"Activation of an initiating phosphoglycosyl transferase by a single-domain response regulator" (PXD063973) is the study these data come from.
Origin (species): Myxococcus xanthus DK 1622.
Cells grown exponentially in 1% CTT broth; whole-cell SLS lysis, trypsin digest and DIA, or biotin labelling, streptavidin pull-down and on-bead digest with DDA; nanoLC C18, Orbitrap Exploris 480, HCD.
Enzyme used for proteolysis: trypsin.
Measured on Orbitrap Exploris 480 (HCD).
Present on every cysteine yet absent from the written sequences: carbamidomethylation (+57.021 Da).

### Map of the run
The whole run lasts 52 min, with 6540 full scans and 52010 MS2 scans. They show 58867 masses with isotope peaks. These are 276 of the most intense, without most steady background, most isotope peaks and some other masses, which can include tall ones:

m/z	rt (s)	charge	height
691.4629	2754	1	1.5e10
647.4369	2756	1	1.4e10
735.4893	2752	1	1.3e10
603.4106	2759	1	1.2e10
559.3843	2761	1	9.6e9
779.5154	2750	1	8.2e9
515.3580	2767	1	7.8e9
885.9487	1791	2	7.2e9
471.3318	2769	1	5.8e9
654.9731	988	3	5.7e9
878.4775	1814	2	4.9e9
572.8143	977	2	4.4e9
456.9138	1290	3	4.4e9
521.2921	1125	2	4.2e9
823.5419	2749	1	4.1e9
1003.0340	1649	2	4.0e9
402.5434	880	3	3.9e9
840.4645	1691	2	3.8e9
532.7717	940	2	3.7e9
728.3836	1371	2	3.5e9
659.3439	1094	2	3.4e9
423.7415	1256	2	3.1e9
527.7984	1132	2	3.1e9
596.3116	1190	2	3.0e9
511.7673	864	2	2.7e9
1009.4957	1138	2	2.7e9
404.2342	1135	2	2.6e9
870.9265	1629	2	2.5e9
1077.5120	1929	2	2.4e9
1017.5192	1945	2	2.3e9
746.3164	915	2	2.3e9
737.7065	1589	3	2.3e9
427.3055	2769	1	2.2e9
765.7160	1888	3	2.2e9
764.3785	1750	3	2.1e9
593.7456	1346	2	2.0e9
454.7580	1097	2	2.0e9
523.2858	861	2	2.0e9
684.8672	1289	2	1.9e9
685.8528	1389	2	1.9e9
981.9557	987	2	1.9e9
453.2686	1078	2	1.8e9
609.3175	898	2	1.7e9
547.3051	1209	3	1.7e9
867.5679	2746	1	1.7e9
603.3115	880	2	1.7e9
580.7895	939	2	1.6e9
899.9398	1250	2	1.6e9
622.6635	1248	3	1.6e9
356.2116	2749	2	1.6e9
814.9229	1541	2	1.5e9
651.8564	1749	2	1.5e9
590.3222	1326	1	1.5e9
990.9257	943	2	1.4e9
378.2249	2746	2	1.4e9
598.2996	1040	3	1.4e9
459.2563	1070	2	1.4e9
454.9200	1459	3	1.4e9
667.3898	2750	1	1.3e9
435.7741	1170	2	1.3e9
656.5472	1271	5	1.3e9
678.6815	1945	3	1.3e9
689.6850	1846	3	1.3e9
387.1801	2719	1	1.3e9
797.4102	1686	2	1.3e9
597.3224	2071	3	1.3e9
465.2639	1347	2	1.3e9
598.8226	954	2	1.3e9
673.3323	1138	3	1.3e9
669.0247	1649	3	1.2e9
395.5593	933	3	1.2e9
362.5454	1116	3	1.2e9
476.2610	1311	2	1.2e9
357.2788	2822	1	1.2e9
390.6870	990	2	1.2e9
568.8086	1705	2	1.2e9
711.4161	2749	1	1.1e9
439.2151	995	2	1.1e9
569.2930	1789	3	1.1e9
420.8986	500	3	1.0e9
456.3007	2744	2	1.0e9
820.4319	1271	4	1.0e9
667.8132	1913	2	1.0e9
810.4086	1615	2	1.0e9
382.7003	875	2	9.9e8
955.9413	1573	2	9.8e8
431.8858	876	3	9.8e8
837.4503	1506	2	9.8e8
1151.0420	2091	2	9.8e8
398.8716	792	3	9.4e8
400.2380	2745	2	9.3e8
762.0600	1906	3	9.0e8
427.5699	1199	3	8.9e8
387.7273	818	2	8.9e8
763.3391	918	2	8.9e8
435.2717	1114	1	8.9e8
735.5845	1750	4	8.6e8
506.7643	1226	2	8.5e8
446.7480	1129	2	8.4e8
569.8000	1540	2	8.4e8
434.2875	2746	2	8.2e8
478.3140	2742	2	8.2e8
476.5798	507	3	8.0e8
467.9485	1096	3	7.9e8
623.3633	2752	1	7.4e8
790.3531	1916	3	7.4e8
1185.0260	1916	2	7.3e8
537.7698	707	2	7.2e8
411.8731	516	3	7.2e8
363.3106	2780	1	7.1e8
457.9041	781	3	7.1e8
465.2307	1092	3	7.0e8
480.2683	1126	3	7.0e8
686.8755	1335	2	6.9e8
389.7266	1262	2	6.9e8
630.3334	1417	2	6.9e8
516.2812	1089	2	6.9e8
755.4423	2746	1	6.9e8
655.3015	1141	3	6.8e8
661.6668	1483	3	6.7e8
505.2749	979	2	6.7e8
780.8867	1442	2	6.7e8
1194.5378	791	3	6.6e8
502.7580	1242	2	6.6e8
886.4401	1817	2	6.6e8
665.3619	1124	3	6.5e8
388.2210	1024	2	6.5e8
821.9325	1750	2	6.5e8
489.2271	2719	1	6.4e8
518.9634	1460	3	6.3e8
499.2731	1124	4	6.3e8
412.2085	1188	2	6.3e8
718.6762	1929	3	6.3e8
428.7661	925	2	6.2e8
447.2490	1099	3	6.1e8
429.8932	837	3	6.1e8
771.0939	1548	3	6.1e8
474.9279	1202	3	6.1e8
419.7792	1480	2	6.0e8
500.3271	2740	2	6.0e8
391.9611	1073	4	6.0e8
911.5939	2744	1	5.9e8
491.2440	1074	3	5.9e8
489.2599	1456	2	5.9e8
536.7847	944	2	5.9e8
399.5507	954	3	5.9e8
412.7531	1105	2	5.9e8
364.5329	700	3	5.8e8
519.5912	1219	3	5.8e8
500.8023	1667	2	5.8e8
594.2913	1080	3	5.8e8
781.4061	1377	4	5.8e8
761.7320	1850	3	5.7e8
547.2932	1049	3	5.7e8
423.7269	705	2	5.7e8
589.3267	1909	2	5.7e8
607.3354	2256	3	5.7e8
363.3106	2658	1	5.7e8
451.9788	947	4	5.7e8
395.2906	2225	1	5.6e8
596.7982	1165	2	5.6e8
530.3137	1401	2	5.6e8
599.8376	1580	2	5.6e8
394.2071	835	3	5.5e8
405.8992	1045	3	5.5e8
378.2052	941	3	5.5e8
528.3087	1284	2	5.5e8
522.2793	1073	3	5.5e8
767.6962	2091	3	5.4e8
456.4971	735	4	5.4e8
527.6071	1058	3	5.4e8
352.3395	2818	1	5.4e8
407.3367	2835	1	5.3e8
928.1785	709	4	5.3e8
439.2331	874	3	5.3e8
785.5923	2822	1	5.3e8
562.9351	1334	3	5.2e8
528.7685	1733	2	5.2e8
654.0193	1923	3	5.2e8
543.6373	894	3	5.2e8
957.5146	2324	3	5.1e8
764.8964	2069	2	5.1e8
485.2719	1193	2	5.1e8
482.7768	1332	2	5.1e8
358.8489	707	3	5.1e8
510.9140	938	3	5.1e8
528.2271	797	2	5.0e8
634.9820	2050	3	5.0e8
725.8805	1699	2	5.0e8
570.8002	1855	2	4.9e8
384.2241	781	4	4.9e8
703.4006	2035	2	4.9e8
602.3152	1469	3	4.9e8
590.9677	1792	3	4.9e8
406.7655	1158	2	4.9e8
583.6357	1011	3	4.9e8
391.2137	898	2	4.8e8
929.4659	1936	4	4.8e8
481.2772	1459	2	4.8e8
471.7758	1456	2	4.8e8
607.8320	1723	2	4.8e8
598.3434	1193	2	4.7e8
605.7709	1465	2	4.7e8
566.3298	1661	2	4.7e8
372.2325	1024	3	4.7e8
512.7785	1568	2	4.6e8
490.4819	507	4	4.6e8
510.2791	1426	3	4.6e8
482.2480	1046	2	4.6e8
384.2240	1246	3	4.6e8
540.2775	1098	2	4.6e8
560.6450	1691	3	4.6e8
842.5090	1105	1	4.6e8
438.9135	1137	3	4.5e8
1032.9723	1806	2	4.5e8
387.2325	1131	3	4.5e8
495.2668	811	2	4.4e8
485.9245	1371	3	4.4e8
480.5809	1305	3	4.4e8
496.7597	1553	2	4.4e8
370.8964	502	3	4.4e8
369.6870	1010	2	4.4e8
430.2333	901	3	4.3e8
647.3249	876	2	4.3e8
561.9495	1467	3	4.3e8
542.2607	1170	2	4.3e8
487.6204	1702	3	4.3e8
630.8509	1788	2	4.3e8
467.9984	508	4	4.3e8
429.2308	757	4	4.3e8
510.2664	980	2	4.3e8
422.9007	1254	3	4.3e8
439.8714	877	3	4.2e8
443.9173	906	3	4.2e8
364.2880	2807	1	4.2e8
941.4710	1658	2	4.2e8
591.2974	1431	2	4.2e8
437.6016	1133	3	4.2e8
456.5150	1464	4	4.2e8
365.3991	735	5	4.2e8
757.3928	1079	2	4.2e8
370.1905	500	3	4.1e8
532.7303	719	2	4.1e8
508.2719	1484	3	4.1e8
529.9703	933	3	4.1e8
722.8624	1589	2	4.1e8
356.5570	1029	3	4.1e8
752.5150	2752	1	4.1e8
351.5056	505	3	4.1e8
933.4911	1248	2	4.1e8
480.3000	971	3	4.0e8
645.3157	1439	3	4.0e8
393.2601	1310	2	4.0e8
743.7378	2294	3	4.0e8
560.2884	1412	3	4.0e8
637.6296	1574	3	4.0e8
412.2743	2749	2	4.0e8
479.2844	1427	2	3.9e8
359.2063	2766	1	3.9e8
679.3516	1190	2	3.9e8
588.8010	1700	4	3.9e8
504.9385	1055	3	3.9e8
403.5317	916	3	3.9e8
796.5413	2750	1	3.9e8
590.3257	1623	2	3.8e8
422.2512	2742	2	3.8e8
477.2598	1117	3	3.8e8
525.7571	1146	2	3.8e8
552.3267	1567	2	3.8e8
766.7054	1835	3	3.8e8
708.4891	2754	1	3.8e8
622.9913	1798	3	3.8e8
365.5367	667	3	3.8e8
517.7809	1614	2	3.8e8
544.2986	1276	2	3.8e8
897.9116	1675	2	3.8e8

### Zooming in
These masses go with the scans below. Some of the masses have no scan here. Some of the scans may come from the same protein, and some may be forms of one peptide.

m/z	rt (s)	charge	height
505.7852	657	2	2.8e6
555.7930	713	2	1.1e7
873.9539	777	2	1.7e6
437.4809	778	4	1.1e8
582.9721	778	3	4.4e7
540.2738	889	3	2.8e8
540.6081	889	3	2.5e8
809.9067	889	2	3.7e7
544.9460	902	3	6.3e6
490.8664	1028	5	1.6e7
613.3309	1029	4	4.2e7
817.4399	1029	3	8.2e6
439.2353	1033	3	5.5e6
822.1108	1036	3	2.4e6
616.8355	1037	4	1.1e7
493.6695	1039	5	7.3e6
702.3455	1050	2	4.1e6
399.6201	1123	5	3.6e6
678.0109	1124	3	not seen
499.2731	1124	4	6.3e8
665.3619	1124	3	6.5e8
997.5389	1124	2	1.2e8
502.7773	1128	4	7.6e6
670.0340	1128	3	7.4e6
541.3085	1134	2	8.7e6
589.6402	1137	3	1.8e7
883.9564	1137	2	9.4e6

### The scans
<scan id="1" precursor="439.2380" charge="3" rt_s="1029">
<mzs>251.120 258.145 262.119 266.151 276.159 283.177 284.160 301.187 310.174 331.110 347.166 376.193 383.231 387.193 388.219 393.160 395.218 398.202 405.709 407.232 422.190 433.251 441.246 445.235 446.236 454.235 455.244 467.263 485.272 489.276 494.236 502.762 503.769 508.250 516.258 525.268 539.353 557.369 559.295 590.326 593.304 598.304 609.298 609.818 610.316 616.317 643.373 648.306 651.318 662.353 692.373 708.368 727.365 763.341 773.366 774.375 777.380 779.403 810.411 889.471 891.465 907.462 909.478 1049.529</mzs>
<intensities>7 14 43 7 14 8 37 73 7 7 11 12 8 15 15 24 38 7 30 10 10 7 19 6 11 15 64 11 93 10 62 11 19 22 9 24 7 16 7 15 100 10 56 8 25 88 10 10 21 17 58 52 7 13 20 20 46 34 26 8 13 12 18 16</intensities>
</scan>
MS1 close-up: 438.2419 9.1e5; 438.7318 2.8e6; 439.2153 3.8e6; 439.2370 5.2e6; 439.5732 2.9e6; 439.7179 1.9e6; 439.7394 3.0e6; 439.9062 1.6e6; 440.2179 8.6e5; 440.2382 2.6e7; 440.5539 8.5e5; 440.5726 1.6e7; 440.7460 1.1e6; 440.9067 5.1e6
Rank 1: KHASLTGDVPPPP - leaning, 65%; else other - doubtful, 35%
Protein: Uncharacterized protein (MXAN_2454, Q1D9J9), if the peptide is right
Fragment matches: 310.174: y3, 407.232: y4, 810.411: b8, 405.709: b8++, 909.478: b9, 455.244: b9++, 503.769: b10++, 891.465: b9-H2O, 446.236: b9-H2O++

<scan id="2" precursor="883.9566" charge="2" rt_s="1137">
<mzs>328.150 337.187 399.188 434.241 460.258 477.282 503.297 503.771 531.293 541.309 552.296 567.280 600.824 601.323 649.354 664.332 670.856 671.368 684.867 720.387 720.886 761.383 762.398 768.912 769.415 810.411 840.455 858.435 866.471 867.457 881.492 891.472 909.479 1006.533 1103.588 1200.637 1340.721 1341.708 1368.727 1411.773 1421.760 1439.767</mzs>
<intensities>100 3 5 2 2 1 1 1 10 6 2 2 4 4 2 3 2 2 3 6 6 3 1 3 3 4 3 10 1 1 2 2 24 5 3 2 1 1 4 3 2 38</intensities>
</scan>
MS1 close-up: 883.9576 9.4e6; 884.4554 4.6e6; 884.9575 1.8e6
Rank 1: KHASLTGDVPPPPAAPPD - confident, 99%
Protein: Uncharacterized protein (MXAN_2454, Q1D9J9)
Fragment matches: 328.150: y3, 399.188: y4, 567.280: y6, 664.332: y7, 761.383: y8, 858.435: y9, 810.411: b8, 909.479: b9, 1006.533: b10, 503.771: b10++, 1103.588: b11, 552.296: b11++, 1200.637: b12, 600.824: b12++, 649.354: b13++, 1368.727: b14, 684.867: b14++, 1439.767: b15, 720.387: b15++, 768.912: b16++, 891.472: b9-H2O, 1421.760: b15-H2O, 1411.773: a15, 337.187: PPAA internal, 434.241: PPPAA internal, 460.258: PPPPA internal, 531.293: PPPPAA internal, 601.323: b12++ M+1, 720.886: b15++ M+1, 769.415: b16++ M+1

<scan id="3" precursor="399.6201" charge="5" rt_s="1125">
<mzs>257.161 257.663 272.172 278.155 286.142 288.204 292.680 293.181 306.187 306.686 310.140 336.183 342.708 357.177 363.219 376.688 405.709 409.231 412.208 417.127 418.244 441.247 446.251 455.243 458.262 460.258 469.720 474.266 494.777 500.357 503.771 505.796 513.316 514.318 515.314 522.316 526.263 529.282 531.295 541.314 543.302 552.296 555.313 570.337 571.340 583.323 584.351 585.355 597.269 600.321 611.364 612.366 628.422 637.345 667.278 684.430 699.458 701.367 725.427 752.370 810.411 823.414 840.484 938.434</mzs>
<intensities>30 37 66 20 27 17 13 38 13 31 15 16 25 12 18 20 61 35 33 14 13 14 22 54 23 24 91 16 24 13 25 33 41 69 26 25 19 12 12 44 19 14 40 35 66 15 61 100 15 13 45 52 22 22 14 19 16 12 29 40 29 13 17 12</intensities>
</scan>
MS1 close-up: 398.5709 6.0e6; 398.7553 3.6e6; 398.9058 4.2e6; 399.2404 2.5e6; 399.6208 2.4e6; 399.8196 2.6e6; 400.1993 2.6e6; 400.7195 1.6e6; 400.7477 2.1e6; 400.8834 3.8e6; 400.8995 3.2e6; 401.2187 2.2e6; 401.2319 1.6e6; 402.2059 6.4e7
Compared with scan 2, this peptide measures about 227.17 Da heavier. Shared peaks include that scan's b8, b10++ and b11++. Shifted by that mass: scan 2's y3 to 555.313 (y5 here).
Rank 1: KHASLTGDVPPPPAAPPDVK - fairly confident, 90%
Protein: Uncharacterized protein (MXAN_2454, Q1D9J9)
Fragment matches: 458.262: y4, 555.313: y5, 446.251: y9++, 494.777: y10++, 543.302: y11++, 810.411: b8, 405.709: b8++, 455.243: b9++, 503.771: b10++, 336.183: b10+++, 552.296: b11++
Likely also present: FIDADDLHPR [z=3] - 272.172: y2, 409.231: y3, 522.316: y4, 637.345: y5, 752.370: y6, 938.434: y8

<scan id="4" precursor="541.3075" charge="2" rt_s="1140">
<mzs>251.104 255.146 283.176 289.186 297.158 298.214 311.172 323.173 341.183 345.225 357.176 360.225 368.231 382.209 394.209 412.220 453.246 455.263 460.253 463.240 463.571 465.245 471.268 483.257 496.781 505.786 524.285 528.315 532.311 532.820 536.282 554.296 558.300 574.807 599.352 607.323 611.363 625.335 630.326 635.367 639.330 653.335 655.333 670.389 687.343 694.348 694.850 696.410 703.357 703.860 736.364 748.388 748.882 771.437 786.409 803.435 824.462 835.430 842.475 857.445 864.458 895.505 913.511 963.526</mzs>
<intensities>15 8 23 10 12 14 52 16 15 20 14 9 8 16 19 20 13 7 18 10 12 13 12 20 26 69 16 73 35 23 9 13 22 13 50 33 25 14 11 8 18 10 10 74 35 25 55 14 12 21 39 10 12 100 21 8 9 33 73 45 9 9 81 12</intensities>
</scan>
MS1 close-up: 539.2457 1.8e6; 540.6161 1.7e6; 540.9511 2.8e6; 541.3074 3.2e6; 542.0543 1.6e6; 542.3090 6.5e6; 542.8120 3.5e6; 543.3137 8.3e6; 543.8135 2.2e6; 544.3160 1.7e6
Rank 1: APAATAAPAAAAK - fairly confident, 90%
Protein: Uncharacterized protein (MXAN_2454, Q1D9J9)
Fragment matches: 289.186: y3, 360.225: y4, 528.315: y6, 599.352: y7, 670.389: y8, 771.437: y9, 842.475: y10, 913.511: y11, 505.786: y12++, 311.172: b4, 412.220: b5, 483.257: b6, 554.296: b7, 864.458: b11, 824.462: y10-H2O, 895.505: y11-H2O, 496.781: y12-H2O++, 394.209: b5-H2O, 465.245: b6-H2O, 536.282: b7-H2O, 283.176: a4, 455.263: a6, 341.183: PAAT internal, 382.209: PAAAA internal

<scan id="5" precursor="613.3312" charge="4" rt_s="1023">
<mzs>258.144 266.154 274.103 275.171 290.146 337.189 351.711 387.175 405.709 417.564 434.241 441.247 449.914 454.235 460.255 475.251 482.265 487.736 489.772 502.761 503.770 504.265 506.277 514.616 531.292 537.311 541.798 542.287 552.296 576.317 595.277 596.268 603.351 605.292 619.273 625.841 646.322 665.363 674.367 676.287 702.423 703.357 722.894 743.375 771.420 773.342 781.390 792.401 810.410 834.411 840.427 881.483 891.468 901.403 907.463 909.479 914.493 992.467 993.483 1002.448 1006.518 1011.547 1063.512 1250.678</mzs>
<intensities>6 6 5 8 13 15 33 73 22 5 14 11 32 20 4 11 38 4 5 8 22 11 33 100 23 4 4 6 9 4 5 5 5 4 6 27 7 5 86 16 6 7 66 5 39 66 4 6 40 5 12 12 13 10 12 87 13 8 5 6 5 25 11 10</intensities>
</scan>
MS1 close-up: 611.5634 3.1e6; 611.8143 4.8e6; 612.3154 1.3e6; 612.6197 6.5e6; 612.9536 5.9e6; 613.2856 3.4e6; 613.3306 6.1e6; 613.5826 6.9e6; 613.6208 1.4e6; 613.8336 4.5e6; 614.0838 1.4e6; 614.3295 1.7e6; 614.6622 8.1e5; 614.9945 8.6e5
Against scan 3, the neutral mass is about 456.23 Da heavier. The peaks in common include that scan's b8, b8++, b10++ and b11++. Shifted by that mass, divided by the ion's charge: scan 3's y4 to 914.493 (y8 here), y5 to 1011.547 (y9 here), y9++ to 674.367 (y13++ here), y10++ to 722.894 (y14++ here), y11++ to 771.420 (y15++ here).
Rank 1: KHASLTGDVPPPPAAPPDVKAEQK - confident, 99%
Protein: Uncharacterized protein (MXAN_2454, Q1D9J9)
Fragment matches: 275.171: y2, 475.251: y4, 603.351: y5, 351.711: y6++, 914.493: y8, 1011.547: y9, 506.277: y9++, 541.798: y10++, 1250.678: y12, 625.841: y12++, 417.564: y12+++, 674.367: y13++, 449.914: y13+++, 722.894: y14++, 482.265: y14+++, 771.420: y15++, 514.616: y15+++, 537.311: b5, 810.410: b8, 405.709: b8++, 909.479: b9, 503.770: b10++, 552.296: b11++, 258.144: y2-NH3, 665.363: y13-H2O++, 792.401: b8-H2O, 891.468: b9-H2O, 881.483: a9, 274.103: TGD internal, 337.189: PPAA internal, 434.241: PPPAA internal, 460.255: PPPPA internal, 531.292: PPPPAA internal
Likely also present: SKTGTDLMTGAPGDVDDR [z=3] - 290.146: y2, 619.273: y5, 676.287: y6, 773.342: y7, 901.403: y9, 992.467: b10, 1002.448: y10, 1063.512: b11

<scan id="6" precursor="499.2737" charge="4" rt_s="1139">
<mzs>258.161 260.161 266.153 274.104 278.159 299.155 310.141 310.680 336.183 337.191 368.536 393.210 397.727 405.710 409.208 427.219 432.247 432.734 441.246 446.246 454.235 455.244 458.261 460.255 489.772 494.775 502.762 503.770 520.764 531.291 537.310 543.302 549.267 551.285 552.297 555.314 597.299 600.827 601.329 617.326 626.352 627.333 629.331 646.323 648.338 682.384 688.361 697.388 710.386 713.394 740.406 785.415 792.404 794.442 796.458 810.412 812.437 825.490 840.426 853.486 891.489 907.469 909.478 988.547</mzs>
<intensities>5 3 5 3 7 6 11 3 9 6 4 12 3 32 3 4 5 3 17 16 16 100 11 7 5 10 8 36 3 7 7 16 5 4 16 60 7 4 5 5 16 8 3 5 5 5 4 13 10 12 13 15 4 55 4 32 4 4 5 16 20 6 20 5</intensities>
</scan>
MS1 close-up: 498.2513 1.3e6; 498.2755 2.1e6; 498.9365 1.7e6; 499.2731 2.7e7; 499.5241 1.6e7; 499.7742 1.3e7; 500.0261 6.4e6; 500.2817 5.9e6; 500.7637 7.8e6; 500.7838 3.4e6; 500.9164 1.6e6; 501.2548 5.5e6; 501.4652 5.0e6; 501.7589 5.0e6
Same neutral mass as scan 3, at another charge and at about the same time. Shared peaks include scan 3's b10++, b10+++, b11++, y4, y5, y9++, y10++ and y11++.
Rank 1: KHASLTGDVPPPPAAPPDVK - confident, 99%
Protein: Uncharacterized protein (MXAN_2454, Q1D9J9)
Fragment matches: 458.261: y4, 555.314: y5, 278.159: y5++, 626.352: y6, 697.388: y7, 794.442: y8, 397.727: y8++, 891.489: y9, 446.246: y9++, 988.547: y10, 494.775: y10++, 543.302: y11++, 537.310: b5, 810.412: b8, 405.710: b8++, 909.478: b9, 455.244: b9++, 503.770: b10++, 336.183: b10+++, 552.297: b11++, 368.536: b11+++, 600.827: b12++, 310.680: b6-H2O++, 792.404: b8-H2O, 274.104: TGD internal, 310.141: PPD internal, 409.208: DVPP internal, 460.255: PPPPA internal, 531.291: PPPPAA internal, 549.267: PAAPPD internal, 601.329: b12++ M+1
Likely also present: VRDEPIPAEELAR [z=3] - 597.299: b5, 617.326: y5, 688.361: y6, 710.386: b6, 785.415: y7

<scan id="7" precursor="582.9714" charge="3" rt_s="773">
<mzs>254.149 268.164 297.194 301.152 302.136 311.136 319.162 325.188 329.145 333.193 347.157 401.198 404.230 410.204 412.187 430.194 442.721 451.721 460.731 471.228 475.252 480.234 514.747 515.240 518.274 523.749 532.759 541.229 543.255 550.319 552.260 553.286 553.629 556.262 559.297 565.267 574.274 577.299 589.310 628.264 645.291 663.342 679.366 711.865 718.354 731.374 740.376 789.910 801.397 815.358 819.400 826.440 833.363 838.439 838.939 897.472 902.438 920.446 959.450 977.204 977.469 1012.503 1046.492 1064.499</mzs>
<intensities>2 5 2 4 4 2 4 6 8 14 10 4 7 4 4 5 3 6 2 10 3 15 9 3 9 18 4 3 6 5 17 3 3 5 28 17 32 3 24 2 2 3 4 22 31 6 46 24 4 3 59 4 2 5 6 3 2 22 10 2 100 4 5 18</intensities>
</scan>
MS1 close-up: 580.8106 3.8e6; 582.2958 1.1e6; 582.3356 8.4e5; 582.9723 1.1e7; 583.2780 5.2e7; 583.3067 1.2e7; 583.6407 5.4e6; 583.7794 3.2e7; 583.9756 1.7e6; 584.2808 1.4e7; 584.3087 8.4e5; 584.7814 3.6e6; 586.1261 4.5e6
Rank 1: APVGPGGAKDAFETSSKK - confident, 99%
Protein: Uncharacterized protein (MXAN_2454, Q1D9J9)
Fragment matches: 550.319: y5, 679.366: y6, 826.440: y7, 897.472: y8, 1012.503: y9, 663.342: y13++, 711.865: y14++, 740.376: y15++, 789.910: y16++, 838.439: y17++, 559.297: y17+++, 268.164: b3, 325.188: b4, 731.374: y15-H2O++, 404.230: b5-H2O, 518.274: b7-H2O, 589.310: b8-H2O, 297.194: a4, 577.299: parent-NH3+++, 254.149: PVG internal, 838.939: y17++ M+1

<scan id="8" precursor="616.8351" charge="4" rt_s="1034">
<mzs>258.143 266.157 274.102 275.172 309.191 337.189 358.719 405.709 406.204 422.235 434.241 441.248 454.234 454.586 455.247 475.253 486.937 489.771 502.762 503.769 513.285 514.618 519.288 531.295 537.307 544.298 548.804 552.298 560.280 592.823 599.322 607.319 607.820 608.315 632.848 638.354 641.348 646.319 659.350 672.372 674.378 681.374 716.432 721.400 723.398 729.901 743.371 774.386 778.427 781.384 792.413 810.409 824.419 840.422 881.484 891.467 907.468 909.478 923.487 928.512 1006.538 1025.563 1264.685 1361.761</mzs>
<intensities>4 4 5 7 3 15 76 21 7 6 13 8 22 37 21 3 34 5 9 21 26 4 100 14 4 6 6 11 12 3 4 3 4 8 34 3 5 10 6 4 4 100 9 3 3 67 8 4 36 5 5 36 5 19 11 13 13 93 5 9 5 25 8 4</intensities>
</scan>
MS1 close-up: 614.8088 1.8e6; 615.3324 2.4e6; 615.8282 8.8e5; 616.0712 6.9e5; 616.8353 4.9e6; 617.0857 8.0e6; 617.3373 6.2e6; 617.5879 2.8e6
Compared with scan 5, the neutral mass is about 14.02 Da heavier. Shared peaks include that scan's b8, b8++, b9, b10++, b11++, y2 and y4. Shifted by that mass, divided by the ion's charge: that scan's y6++ to 358.719, y8 to 928.512, y9 to 1025.563, y9++ to 513.285, y10++ to 548.804.
Rank 1: KHASLTGDVPPPPAAPPDVK(me)AEQK - fairly confident, 85%; else other - doubtful, 15%
Protein: Uncharacterized protein (MXAN_2454, Q1D9J9)
Fragment matches: 275.172: y2, 475.253: y4, 716.432: y6, 358.719: y6++, 928.512: y8, 1025.563: y9, 513.285: y9++, 548.804: y10++, 1264.685: y12, 632.848: y12++, 422.235: y12+++, 681.374: y13++, 454.586: y13+++, 729.901: y14++, 486.937: y14+++, 778.427: y15++, 519.288: y15+++, 810.409: b8, 405.709: b8++, 909.478: b9, 455.247: b9++, 1006.538: b10, 503.769: b10++, 552.298: b11++, 258.143: y2-NH3, 672.372: y13-H2O++, 891.467: b9-H2O, 881.484: a9, 274.102: TGD internal, 337.189: PPAA internal, 434.241: PPPAA internal, 531.295: PPPPAA internal

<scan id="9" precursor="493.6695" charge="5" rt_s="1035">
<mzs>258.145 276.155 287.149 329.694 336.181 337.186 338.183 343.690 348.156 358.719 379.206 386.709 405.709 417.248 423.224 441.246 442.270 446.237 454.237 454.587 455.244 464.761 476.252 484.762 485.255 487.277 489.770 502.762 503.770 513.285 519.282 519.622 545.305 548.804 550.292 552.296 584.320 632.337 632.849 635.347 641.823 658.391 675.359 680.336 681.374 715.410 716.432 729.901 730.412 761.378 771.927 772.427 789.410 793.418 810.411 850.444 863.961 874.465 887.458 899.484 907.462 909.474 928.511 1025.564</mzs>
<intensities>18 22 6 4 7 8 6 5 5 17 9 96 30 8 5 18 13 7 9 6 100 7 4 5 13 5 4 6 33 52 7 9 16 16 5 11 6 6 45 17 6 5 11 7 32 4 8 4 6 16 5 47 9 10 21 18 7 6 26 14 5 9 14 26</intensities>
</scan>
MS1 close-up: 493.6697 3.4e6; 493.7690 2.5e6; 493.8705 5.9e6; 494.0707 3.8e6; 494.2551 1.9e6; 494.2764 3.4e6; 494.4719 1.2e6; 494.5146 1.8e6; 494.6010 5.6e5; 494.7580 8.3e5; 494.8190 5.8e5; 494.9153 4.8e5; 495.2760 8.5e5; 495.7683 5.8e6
Rank 1: KHASLTGDVPPPPAAPPDVK(me)AEQK - doubtful, 30%; else KHASLTGDVPPPPAAPPDVKAE(me)QK - doubtful, 10%; else other - tentative, 60%
Localization is not certain.
Protein: Uncharacterized protein (MXAN_2454, Q1D9J9), if the peptide is right
Fragment matches (top candidate): 716.432: y6, 358.719: y6++, 928.511: y8, 464.761: y8++, 1025.564: y9, 513.285: y9++, 548.804: y10++, 584.320: y11++, 632.849: y12++, 681.374: y13++, 454.587: y13+++, 729.901: y14++, 810.411: b8, 405.709: b8++, 909.474: b9, 455.244: b9++, 503.770: b10++, 336.181: b10+++, 552.296: b11++, 258.145: y2-NH3, 446.237: b9-H2O++, 337.186: PPAA internal

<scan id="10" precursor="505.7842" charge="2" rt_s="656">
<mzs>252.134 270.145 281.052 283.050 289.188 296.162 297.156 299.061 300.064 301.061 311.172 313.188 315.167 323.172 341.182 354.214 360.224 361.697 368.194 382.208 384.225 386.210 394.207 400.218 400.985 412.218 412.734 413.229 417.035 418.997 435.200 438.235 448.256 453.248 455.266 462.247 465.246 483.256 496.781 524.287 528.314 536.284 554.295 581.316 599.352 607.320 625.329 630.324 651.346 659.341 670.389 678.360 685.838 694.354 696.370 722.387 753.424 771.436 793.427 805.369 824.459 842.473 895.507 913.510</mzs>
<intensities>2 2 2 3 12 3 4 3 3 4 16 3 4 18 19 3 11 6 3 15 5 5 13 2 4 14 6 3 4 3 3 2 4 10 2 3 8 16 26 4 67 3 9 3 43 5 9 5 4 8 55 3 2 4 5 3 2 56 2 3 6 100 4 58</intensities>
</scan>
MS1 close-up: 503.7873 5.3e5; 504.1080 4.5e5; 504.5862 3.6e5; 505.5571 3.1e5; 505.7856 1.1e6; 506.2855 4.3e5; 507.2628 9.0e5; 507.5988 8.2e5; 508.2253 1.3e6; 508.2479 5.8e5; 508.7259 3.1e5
Relative to scan 4, this peptide measures about 71.05 Da lighter. Shared peaks include that scan's y3, y4, y6, y7, y8, y9, y10 and y11. Shifted by that mass: that scan's b5 to 341.182 (b4 here), b6 to 412.218 (b5 here), b7 to 483.256 (b6 here), b11 to 793.427 (b10 here).
Rank 1: PAATAAPAAAAK - confident, 99%
Protein: Uncharacterized protein (MXAN_2454, Q1D9J9)
Fragment matches: 289.188: y3, 360.224: y4, 528.314: y6, 599.352: y7, 670.389: y8, 771.436: y9, 842.473: y10, 913.510: y11, 341.182: b4, 412.218: b5, 483.256: b6, 651.346: b8, 722.387: b9, 793.427: b10, 753.424: y9-H2O, 824.459: y10-H2O, 412.734: y10-H2O++, 413.229: y10-NH3++, 895.507: y11-H2O, 448.256: y11-H2O++, 323.172: b4-H2O, 394.207: b5-H2O, 465.246: b6-H2O, 313.188: a4, 384.225: a5, 496.781: parent-H2O++, 311.172: AAPA internal, 315.167: AATA internal, 382.208: PAAAA internal

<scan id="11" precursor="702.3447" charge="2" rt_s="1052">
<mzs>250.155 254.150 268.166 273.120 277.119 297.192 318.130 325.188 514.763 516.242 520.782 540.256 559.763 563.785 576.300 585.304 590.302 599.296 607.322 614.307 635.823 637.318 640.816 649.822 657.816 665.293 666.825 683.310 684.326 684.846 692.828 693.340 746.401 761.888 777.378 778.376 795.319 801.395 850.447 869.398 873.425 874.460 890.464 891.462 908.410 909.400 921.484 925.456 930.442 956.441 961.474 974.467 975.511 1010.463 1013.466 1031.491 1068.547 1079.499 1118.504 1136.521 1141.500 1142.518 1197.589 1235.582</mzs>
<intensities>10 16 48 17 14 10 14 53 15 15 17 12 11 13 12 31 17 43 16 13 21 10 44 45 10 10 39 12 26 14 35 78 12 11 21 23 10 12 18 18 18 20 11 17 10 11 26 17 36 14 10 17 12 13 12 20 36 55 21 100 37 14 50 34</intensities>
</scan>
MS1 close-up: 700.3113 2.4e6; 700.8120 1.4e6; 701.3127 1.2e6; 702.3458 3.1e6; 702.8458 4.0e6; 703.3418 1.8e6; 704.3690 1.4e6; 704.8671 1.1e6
Relative to scan 7, the neutral mass is about 343.22 Da lighter. The peaks in common include scan 7's b3 and b4. Shifted by that mass, divided by the ion's charge: that scan's y14++ to 540.256 (y11++ here), y17++ to 666.825 (y14++ here).
Rank 1: APVGPGGAKDAFETS - confident, 99%
Protein: Uncharacterized protein (MXAN_2454, Q1D9J9)
Fragment matches: 1079.499: y11, 540.256: y11++, 1136.521: y12, 1235.582: y13, 666.825: y14++, 268.166: b3, 325.188: b4, 607.322: b8, 850.447: b10, 921.484: b11, 1068.547: b12, 1197.589: b13, 599.296: b13++, 649.822: b14++, 318.130: y3-H2O, 908.410: y9-NH3, 1118.504: y12-H2O, 559.763: y12-H2O++, 657.816: y14-H2O++, 250.155: b3-H2O, 640.816: b14-H2O++, 297.192: a4, 693.340: parent-H2O++, 254.150: PVG internal, 277.119: FE internal

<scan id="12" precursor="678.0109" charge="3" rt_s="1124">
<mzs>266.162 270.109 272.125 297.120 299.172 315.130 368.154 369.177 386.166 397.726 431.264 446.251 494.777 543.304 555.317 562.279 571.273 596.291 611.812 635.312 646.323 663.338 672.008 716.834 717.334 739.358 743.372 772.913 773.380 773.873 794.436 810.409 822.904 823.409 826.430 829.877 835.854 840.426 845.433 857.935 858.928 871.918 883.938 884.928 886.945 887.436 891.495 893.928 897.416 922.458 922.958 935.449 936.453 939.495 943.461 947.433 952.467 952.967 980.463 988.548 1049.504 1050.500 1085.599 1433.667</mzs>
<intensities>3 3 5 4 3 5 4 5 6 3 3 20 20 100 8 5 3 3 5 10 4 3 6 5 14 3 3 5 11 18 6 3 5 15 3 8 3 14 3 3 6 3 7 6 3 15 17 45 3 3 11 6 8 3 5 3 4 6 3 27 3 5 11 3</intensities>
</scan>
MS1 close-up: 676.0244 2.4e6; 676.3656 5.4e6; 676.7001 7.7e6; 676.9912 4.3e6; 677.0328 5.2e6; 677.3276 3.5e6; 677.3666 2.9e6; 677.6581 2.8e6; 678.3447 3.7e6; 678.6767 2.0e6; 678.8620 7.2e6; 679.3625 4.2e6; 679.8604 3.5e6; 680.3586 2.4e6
Rank 1: unassigned

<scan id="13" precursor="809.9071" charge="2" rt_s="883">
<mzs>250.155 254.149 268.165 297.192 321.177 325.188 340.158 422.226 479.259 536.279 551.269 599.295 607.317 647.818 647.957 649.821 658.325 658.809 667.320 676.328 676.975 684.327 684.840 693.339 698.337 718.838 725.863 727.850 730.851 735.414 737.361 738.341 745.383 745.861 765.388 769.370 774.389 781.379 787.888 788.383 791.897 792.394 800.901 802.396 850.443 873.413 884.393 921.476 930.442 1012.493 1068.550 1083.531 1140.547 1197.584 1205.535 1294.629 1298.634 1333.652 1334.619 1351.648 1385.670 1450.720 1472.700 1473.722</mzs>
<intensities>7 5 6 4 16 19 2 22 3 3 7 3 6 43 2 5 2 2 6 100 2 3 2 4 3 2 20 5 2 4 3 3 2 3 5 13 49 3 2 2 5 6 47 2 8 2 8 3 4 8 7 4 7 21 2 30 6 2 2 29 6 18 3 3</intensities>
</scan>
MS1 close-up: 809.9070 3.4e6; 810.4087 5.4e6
Compared with scan 7, the neutral mass is about 128.09 Da lighter. The peaks in common include scan 7's b3 and b4. Shifted by that mass: scan 7's y5 to 422.226 (y4 here), y6 to 551.269 (y5 here), y7 to 698.337 (y6 here), y8 to 769.370 (y7 here), y9 to 884.393 (y8 here).
Rank 1: APVGPGGAKDAFETSSK - confident, 99%
Protein: Uncharacterized protein (MXAN_2454, Q1D9J9)
Fragment matches: 321.177: y3, 422.226: y4, 551.269: y5, 698.337: y6, 769.370: y7, 884.393: y8, 1012.493: y9, 1083.531: y10, 1140.547: y11, 1294.629: y13, 647.818: y13++, 1351.648: y14, 676.328: y14++, 1450.720: y15, 725.863: y15++, 774.389: y16++, 268.165: b3, 325.188: b4, 479.259: b6, 536.279: b7, 607.317: b8, 735.414: b9, 850.443: b10, 921.476: b11, 1068.550: b12, 1197.584: b13, 599.295: b13++, 1298.634: b14, 649.821: b14++, 1385.670: b15, 693.339: b15++, 1472.700: b16, 1333.652: y14-H2O, 1334.619: y14-NH3, 667.320: y14-H2O++, 765.388: y16-H2O++, 250.155: b3-H2O, 684.327: b15-H2O++, 727.850: b16-H2O++, 297.192: a4, 800.901: parent-H2O++, 254.149: PVG internal

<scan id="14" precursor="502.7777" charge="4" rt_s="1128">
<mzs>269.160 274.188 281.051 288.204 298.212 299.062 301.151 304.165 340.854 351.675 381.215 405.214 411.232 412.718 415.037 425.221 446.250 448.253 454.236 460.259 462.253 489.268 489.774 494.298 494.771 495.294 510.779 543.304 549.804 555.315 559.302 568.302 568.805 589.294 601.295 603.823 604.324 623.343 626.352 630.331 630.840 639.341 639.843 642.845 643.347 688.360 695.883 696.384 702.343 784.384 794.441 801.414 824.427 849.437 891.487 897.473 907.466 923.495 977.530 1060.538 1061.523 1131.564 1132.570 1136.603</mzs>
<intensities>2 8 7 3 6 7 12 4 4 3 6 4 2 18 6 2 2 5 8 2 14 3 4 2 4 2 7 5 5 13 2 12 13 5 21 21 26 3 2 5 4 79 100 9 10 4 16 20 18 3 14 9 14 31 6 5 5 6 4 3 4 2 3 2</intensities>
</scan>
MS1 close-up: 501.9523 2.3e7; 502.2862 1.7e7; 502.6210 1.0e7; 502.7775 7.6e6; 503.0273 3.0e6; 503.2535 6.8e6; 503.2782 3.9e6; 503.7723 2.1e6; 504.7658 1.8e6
Rank 1: KHASLTGD(me)VPPPPAAPPDVK - doubtful, 20%; else K(me)HASLTGDVPPPPAAPPDVK - doubtful, 15%; else other - leaning, 65%
Localization is not certain.
Protein: Uncharacterized protein (MXAN_2454, Q1D9J9), if the peptide is right
Fragment matches (top candidate): 555.315: y5, 626.352: y6, 794.441: y8, 891.487: y9, 446.250: y9++, 543.304: y11++, 269.160: b5++, 824.427: b8, 412.718: b8++, 923.495: b9, 462.253: b9++, 510.779: b10++, 340.854: b10+++, 559.302: b11++

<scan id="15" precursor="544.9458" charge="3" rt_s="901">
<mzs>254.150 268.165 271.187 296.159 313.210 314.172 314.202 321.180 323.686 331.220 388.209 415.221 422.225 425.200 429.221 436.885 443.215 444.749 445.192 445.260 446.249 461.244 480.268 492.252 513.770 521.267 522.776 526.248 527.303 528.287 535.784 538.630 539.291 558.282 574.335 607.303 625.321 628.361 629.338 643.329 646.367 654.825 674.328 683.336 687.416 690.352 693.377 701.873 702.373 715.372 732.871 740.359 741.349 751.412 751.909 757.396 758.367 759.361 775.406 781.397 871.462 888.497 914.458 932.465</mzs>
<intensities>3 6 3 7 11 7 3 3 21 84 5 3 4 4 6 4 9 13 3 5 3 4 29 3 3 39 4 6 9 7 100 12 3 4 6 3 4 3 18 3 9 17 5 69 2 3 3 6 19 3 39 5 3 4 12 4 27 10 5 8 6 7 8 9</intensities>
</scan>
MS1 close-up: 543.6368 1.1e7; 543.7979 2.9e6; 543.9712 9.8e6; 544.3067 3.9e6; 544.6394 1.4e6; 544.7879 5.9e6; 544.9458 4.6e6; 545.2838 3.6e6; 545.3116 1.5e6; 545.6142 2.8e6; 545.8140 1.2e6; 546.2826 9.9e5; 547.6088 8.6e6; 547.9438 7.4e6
Rank 1: APVGPGGAKDAFE(me)TSSK - doubtful, 20%; else APVGPGGAK(me)DAFETSSK - doubtful, 10%; else APVGPGGAKD(me)AFETSSK - doubtful, 5%; else other - leaning, 65%
Localization is not certain.
Protein: Uncharacterized protein (MXAN_2454, Q1D9J9), if the peptide is right
Fragment matches (top candidate): 321.180: y3, 422.225: y4, 654.825: y13++, 683.336: y14++, 732.871: y15++, 781.397: y16++, 521.267: y16+++, 268.165: b3, 461.244: b11++, 674.328: y14-H2O++, 254.150: PVG internal

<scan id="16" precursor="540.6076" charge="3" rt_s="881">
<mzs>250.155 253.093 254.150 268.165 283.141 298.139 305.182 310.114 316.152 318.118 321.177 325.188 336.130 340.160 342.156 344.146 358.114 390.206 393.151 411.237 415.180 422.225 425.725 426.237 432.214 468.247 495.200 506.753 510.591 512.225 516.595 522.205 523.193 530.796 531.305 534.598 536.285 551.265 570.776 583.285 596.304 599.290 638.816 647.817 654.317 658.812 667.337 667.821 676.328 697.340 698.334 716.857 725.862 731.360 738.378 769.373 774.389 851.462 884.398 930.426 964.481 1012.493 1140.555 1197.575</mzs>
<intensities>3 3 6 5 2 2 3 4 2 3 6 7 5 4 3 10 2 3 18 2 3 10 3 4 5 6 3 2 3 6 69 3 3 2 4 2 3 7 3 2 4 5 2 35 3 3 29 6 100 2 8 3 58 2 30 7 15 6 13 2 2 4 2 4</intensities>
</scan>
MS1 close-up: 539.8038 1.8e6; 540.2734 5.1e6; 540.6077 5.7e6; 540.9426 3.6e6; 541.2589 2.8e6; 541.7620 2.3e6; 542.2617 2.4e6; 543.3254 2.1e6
Rank 1: APVGPGGAKDAFETSSK with an M+1 precursor - confident, 99%
Protein: Uncharacterized protein (MXAN_2454, Q1D9J9)
Fragment matches: 321.177: y3, 422.225: y4, 551.265: y5, 698.334: y6, 769.373: y7, 884.398: y8, 1012.493: y9, 506.753: y9++, 1140.555: y11, 570.776: y11++, 647.817: y13++, 676.328: y14++, 725.862: y15++, 774.389: y16++, 516.595: y16+++, 268.165: b3, 325.188: b4, 536.285: b7, 425.725: b10++, 638.816: y13-H2O++, 667.821: y14-NH3++, 716.857: y15-H2O++, 250.155: b3-H2O, 534.598: parent-NH3+++, 254.150: PVG internal, 283.141: PGGA internal, 411.237: PGGAK internal

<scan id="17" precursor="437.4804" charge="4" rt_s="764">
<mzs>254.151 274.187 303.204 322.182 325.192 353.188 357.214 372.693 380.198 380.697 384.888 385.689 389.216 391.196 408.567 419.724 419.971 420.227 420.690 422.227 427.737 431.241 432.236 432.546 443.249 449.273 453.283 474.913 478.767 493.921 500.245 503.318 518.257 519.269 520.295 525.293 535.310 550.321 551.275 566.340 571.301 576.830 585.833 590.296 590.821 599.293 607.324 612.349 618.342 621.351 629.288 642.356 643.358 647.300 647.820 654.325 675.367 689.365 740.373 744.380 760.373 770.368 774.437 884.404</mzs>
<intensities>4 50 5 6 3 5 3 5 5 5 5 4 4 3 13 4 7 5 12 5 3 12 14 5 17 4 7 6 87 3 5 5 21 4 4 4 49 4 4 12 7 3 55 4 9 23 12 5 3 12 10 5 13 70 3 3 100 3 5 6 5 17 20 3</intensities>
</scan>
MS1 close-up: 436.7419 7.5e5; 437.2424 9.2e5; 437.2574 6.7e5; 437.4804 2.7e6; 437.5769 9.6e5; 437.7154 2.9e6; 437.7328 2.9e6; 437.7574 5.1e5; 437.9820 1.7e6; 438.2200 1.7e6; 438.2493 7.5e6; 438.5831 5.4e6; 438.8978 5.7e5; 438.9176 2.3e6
The same neutral mass as scan 7, at another charge and at about the same time. Recurring here: that scan's b4, y5 and y15++.
Rank 1: APVGPGGAKDAFETSSKK - fairly confident, 90%
Protein: Uncharacterized protein (MXAN_2454, Q1D9J9)
Fragment matches: 449.273: y4, 550.321: y5, 474.913: y14+++, 740.373: y15++, 493.921: y15+++, 419.724: y17++++, 325.192: b4, 607.324: b8, 599.293: b13++, 590.296: b13-H2O++, 419.971: y17++++ M+1
Likely also present: VVGDTVGVK [z=2] - 303.204: y3, 503.318: y5, 675.367: y7, 774.437: y8

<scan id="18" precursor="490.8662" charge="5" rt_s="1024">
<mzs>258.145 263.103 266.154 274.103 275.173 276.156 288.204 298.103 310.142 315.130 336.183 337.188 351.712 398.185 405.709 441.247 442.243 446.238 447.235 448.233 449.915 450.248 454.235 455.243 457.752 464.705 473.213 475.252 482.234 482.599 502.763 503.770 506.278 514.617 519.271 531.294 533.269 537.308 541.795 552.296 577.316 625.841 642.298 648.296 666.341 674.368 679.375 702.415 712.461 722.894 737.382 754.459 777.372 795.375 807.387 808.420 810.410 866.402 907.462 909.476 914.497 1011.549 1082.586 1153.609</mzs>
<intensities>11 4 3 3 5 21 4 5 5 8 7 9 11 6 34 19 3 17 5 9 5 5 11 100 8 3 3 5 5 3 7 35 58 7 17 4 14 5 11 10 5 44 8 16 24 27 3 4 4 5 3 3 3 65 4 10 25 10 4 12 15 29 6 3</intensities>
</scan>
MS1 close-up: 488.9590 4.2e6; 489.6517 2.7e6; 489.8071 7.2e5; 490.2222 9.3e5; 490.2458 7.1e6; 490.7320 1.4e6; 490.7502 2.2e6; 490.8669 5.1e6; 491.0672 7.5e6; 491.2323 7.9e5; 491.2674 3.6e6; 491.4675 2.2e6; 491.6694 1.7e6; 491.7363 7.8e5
The same neutral mass as scan 5, at another charge and at about the same time. The peaks in common include scan 5's y9, y9++, y10++, y12++, y13++, y13+++, y14++ and y15+++.
Rank 1: KHASLTGDVPPPPAAPPDVKAEQK - confident, 99%
Protein: Uncharacterized protein (MXAN_2454, Q1D9J9)
Fragment matches: 275.173: y2, 475.252: y4, 702.415: y6, 351.712: y6++, 914.497: y8, 457.752: y8++, 1011.549: y9, 506.278: y9++, 1082.586: y10, 541.795: y10++, 577.316: y11++, 625.841: y12++, 674.368: y13++, 449.915: y13+++, 722.894: y14++, 514.617: y15+++, 810.410: b8, 405.709: b8++, 909.476: b9, 455.243: b9++, 503.770: b10++, 336.183: b10+++, 552.296: b11++, 258.145: y2-NH3, 446.238: b9-H2O++, 274.103: TGD internal, 310.142: PPD internal, 337.188: PPAA internal, 531.294: PPPPAA internal, 450.248: y13+++ M+1

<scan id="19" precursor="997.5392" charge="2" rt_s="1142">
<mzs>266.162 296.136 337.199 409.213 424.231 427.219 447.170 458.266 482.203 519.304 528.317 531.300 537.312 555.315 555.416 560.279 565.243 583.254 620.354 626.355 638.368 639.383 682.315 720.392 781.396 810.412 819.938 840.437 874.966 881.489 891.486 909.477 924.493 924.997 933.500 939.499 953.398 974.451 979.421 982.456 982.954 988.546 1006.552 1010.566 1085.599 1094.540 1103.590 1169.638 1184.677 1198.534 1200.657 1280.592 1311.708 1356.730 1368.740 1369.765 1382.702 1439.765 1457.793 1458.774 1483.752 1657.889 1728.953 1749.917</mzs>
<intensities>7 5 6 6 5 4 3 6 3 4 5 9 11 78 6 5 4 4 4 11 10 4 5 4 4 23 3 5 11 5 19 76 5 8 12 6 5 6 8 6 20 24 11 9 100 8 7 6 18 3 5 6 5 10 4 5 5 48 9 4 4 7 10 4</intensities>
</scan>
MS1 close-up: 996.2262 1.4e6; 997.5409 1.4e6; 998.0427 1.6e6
Same neutral mass as scan 3, at another charge and at about the same time. Recurring here: that scan's b8, y4 and y5.
Rank 1: KHASLTGDVPPPPAAPPDVK - confident, 99%
Protein: Uncharacterized protein (MXAN_2454, Q1D9J9)
Fragment matches: 458.266: y4, 555.315: y5, 626.355: y6, 891.486: y9, 988.546: y10, 1085.599: y11, 1184.677: y12, 1356.730: y14, 1457.793: y15, 1657.889: y17, 1728.953: y18, 933.500: y19++, 266.162: b2, 337.199: b3, 424.231: b4, 537.312: b5, 638.368: b6, 810.412: b8, 909.477: b9, 1006.552: b10, 1103.590: b11, 1200.657: b12, 1368.740: b14, 1439.765: b15, 720.392: b15++, 874.966: b18++, 924.493: b19++, 924.997: y19-NH3++, 519.304: b5-H2O, 620.354: b6-H2O, 881.489: a9, 296.136: HAS internal, 409.213: DVPP internal

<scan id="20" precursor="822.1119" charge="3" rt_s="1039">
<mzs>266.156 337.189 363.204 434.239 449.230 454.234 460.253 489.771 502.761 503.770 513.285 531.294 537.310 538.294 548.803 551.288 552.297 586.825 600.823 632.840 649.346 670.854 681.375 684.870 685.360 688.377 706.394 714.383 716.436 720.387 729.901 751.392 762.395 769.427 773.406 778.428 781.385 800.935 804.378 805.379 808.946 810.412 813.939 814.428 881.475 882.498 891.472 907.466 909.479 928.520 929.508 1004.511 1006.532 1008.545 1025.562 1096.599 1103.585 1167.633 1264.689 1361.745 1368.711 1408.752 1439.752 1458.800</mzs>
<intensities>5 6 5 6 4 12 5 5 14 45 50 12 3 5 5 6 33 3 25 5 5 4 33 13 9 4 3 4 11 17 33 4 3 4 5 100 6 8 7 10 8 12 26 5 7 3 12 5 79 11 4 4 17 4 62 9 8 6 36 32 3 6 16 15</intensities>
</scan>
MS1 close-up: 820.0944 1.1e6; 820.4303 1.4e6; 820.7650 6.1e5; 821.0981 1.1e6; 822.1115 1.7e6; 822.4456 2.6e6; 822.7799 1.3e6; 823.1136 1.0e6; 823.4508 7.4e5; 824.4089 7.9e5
Rank 1: KHASLTGDVPPPPAAPPDVK(me)AEQK - doubtful, 25%; else KHASLTGDVPPPPAAPPDVKAE(me)QK - doubtful, 10%; else other - leaning, 65%
Localization is not certain.
Protein: Uncharacterized protein (MXAN_2454, Q1D9J9), if the peptide is right
Fragment matches (top candidate): 716.436: y6, 1025.562: y9, 513.285: y9++, 1096.599: y10, 548.803: y10++, 1167.633: y11, 1264.689: y12, 1361.745: y13, 681.375: y13++, 1458.800: y14, 729.901: y14++, 778.428: y15++, 537.310: b5, 810.412: b8, 909.479: b9, 1006.532: b10, 503.770: b10++, 1103.585: b11, 552.297: b11++, 600.823: b12++, 649.346: b13++, 684.870: b14++, 1439.752: b15, 720.387: b15++, 814.428: y7-NH3, 1008.545: y9-NH3, 769.427: y15-H2O++, 891.472: b9-H2O, 337.189: PPAA internal, 363.204: PPPA internal, 434.239: PPPAA internal, 460.253: PPPPA internal, 531.294: PPPPAA internal

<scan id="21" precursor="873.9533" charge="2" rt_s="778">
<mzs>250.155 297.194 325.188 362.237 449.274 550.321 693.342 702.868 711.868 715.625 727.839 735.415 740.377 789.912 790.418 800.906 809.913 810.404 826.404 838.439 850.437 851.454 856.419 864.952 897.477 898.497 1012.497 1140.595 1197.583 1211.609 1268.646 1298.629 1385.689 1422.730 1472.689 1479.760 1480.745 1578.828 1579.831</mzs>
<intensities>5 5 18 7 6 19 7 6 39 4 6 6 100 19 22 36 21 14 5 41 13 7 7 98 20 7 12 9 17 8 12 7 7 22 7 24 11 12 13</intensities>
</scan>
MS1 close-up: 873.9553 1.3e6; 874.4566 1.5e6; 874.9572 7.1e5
The same neutral mass as scan 7, at another charge and at about the same time. Recurring here: scan 7's b4, y5, y8, y9, y14++, y15++, y16++ and y17++.
Rank 1: APVGPGGAKDAFETSSKK - confident, 99%
Protein: Uncharacterized protein (MXAN_2454, Q1D9J9)
Fragment matches: 362.237: y3, 449.274: y4, 550.321: y5, 897.477: y8, 1012.497: y9, 1140.595: y10, 1211.609: y11, 1268.646: y12, 1422.730: y14, 711.868: y14++, 1479.760: y15, 740.377: y15++, 1578.828: y16, 789.912: y16++, 838.439: y17++, 325.188: b4, 735.415: b9, 850.437: b10, 1197.583: b13, 1298.629: b14, 1385.689: b15, 693.342: b15++, 1472.689: b16, 800.906: b17++, 702.868: y14-H2O++, 250.155: b3-H2O, 727.839: b16-H2O++, 297.194: a4, 864.952: parent-H2O++, 790.418: y16++ M+1, 1579.831: y16 M+1

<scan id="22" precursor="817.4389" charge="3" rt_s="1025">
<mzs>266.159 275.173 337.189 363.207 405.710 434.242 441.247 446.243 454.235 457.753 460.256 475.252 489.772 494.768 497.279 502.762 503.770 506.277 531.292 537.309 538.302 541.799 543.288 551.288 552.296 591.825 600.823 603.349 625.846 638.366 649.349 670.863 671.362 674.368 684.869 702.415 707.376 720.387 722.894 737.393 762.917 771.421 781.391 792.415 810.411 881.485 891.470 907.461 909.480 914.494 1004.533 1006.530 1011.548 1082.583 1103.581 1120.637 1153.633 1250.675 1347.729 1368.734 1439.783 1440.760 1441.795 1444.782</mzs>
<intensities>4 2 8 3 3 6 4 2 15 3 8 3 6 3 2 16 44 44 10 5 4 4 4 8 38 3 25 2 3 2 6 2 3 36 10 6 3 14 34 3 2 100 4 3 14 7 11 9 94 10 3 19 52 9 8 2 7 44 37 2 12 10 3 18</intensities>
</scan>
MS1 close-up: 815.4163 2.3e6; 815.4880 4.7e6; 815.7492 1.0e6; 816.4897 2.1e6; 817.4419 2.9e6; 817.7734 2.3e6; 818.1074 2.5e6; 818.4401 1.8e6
Same neutral mass as scan 18, in a different charge state and at about the same time. Recurring here: scan 18's y8++, y9, y9++, y10, y10++, y12++, y13++ and y14++.
Rank 1: KHASLTGDVPPPPAAPPDVKAEQK - confident, 99%
Protein: Uncharacterized protein (MXAN_2454, Q1D9J9)
Fragment matches: 275.173: y2, 475.252: y4, 603.349: y5, 702.415: y6, 914.494: y8, 457.753: y8++, 1011.548: y9, 506.277: y9++, 1082.583: y10, 541.799: y10++, 1153.633: y11, 1250.675: y12, 625.846: y12++, 1347.729: y13, 674.368: y13++, 1444.782: y14, 722.894: y14++, 771.421: y15++, 266.159: b2, 537.309: b5, 638.366: b6, 810.411: b8, 405.710: b8++, 909.480: b9, 1006.530: b10, 503.770: b10++, 1103.581: b11, 552.296: b11++, 600.823: b12++, 649.349: b13++, 1368.734: b14, 684.869: b14++, 720.387: b15++, 891.470: b9-H2O, 446.243: b9-H2O++, 494.768: b10-H2O++, 543.288: b11-H2O++, 881.485: a9, 337.189: PPAA internal, 434.242: PPPAA internal, 460.256: PPPPA internal, 531.292: PPPPAA internal

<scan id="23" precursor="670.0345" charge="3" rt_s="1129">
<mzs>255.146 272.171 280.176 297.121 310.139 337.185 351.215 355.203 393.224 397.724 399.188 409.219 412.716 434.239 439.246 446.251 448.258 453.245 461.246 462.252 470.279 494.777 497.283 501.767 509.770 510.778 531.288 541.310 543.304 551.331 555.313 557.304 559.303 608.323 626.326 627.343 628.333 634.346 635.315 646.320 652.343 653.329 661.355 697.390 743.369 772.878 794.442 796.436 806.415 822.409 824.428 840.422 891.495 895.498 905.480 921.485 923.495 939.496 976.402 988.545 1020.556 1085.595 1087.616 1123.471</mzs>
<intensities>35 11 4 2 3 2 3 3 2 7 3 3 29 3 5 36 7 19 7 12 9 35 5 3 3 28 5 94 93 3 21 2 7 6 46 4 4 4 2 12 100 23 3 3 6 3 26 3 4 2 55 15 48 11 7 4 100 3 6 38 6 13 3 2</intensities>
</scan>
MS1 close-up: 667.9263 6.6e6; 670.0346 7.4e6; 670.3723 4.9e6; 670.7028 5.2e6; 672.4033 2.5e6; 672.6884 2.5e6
Relative to scan 6, this peptide measures about 14.02 Da heavier. The peaks in common include scan 6's y7, y8, y8++, y9, y9++, y10, y10++ and y11++. Moved by the same mass, divided by the ion's charge: scan 6's b5 to 551.331, b8 to 824.428, b8++ to 412.716, b9 to 923.495, b9++ to 462.252.
Rank 1: K(me)HASLTGDVPPPPAAPPDVK - fairly confident, 85%; else other - doubtful, 15%
Protein: Uncharacterized protein (MXAN_2454, Q1D9J9)
Fragment matches: 555.313: y5, 697.390: y7, 794.442: y8, 397.724: y8++, 891.495: y9, 446.251: y9++, 988.545: y10, 494.777: y10++, 1085.595: y11, 543.304: y11++, 280.176: b2, 351.215: b3, 551.331: b5, 355.203: b7++, 824.428: b8, 412.716: b8++, 923.495: b9, 462.252: b9++, 1020.556: b10, 510.778: b10++, 559.303: b11++, 806.415: b8-H2O, 905.480: b9-H2O, 453.245: b9-H2O++, 501.767: b10-H2O++, 796.436: a8, 895.498: a9, 310.139: PPD internal, 337.185: PPAA internal, 409.219: HASL internal, 434.239: PPPAA internal

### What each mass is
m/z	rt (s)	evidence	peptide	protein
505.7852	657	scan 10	PAATAAPAAAAK	Uncharacterized protein (Q1D9J9)
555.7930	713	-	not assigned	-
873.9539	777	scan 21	APVGPGGAKDAFETSSKK	Uncharacterized protein (Q1D9J9)
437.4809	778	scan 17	APVGPGGAKDAFETSSKK	Uncharacterized protein (Q1D9J9)
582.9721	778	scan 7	APVGPGGAKDAFETSSKK	Uncharacterized protein (Q1D9J9)
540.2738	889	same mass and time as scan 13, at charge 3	APVGPGGAKDAFETSSK	Uncharacterized protein (Q1D9J9)
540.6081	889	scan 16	APVGPGGAKDAFETSSK with an M+1 precursor	Uncharacterized protein (Q1D9J9)
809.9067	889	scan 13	APVGPGGAKDAFETSSK	Uncharacterized protein (Q1D9J9)
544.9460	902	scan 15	APVGPGGAKDAFE(me)TSSK (only a guess)	Uncharacterized protein (Q1D9J9), if the peptide is right
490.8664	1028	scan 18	KHASLTGDVPPPPAAPPDVKAEQK	Uncharacterized protein (Q1D9J9)
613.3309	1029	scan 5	KHASLTGDVPPPPAAPPDVKAEQK	Uncharacterized protein (Q1D9J9)
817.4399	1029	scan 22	KHASLTGDVPPPPAAPPDVKAEQK	Uncharacterized protein (Q1D9J9)
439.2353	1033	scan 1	KHASLTGDVPPPP (uncertain)	Uncharacterized protein (Q1D9J9), if the peptide is right
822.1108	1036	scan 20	KHASLTGDVPPPPAAPPDVK(me)AEQK (only a guess)	Uncharacterized protein (Q1D9J9), if the peptide is right
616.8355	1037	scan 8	KHASLTGDVPPPPAAPPDVK(me)AEQK	Uncharacterized protein (Q1D9J9)
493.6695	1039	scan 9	KHASLTGDVPPPPAAPPDVK(me)AEQK (only a guess)	Uncharacterized protein (Q1D9J9), if the peptide is right
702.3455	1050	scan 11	APVGPGGAKDAFETS	Uncharacterized protein (Q1D9J9)
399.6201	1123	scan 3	KHASLTGDVPPPPAAPPDVK	Uncharacterized protein (Q1D9J9)
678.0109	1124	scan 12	not assigned	-
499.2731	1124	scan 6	KHASLTGDVPPPPAAPPDVK	Uncharacterized protein (Q1D9J9)
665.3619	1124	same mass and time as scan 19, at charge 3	KHASLTGDVPPPPAAPPDVK	Uncharacterized protein (Q1D9J9)
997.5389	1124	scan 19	KHASLTGDVPPPPAAPPDVK	Uncharacterized protein (Q1D9J9)
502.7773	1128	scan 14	KHASLTGD(me)VPPPPAAPPDVK (only a guess)	Uncharacterized protein (Q1D9J9), if the peptide is right
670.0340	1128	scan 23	K(me)HASLTGDVPPPPAAPPDVK	Uncharacterized protein (Q1D9J9)
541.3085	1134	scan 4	APAATAAPAAAAK	Uncharacterized protein (Q1D9J9)
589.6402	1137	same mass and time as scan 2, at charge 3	KHASLTGDVPPPPAAPPD	Uncharacterized protein (Q1D9J9)
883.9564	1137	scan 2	KHASLTGDVPPPPAAPPD	Uncharacterized protein (Q1D9J9)

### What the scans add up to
- Scans 2, 3, 4, 5, 6, 7, 8, 10, 11, 13, 16, 17, 18, 19, 21, 22 and 23: 8 peptides of Uncharacterized protein (MXAN_2454, Q1D9J9). These scans cover residues 121-174 of its 193 residues. Scans 1, 9, 14, 15 and 20 may belong here too.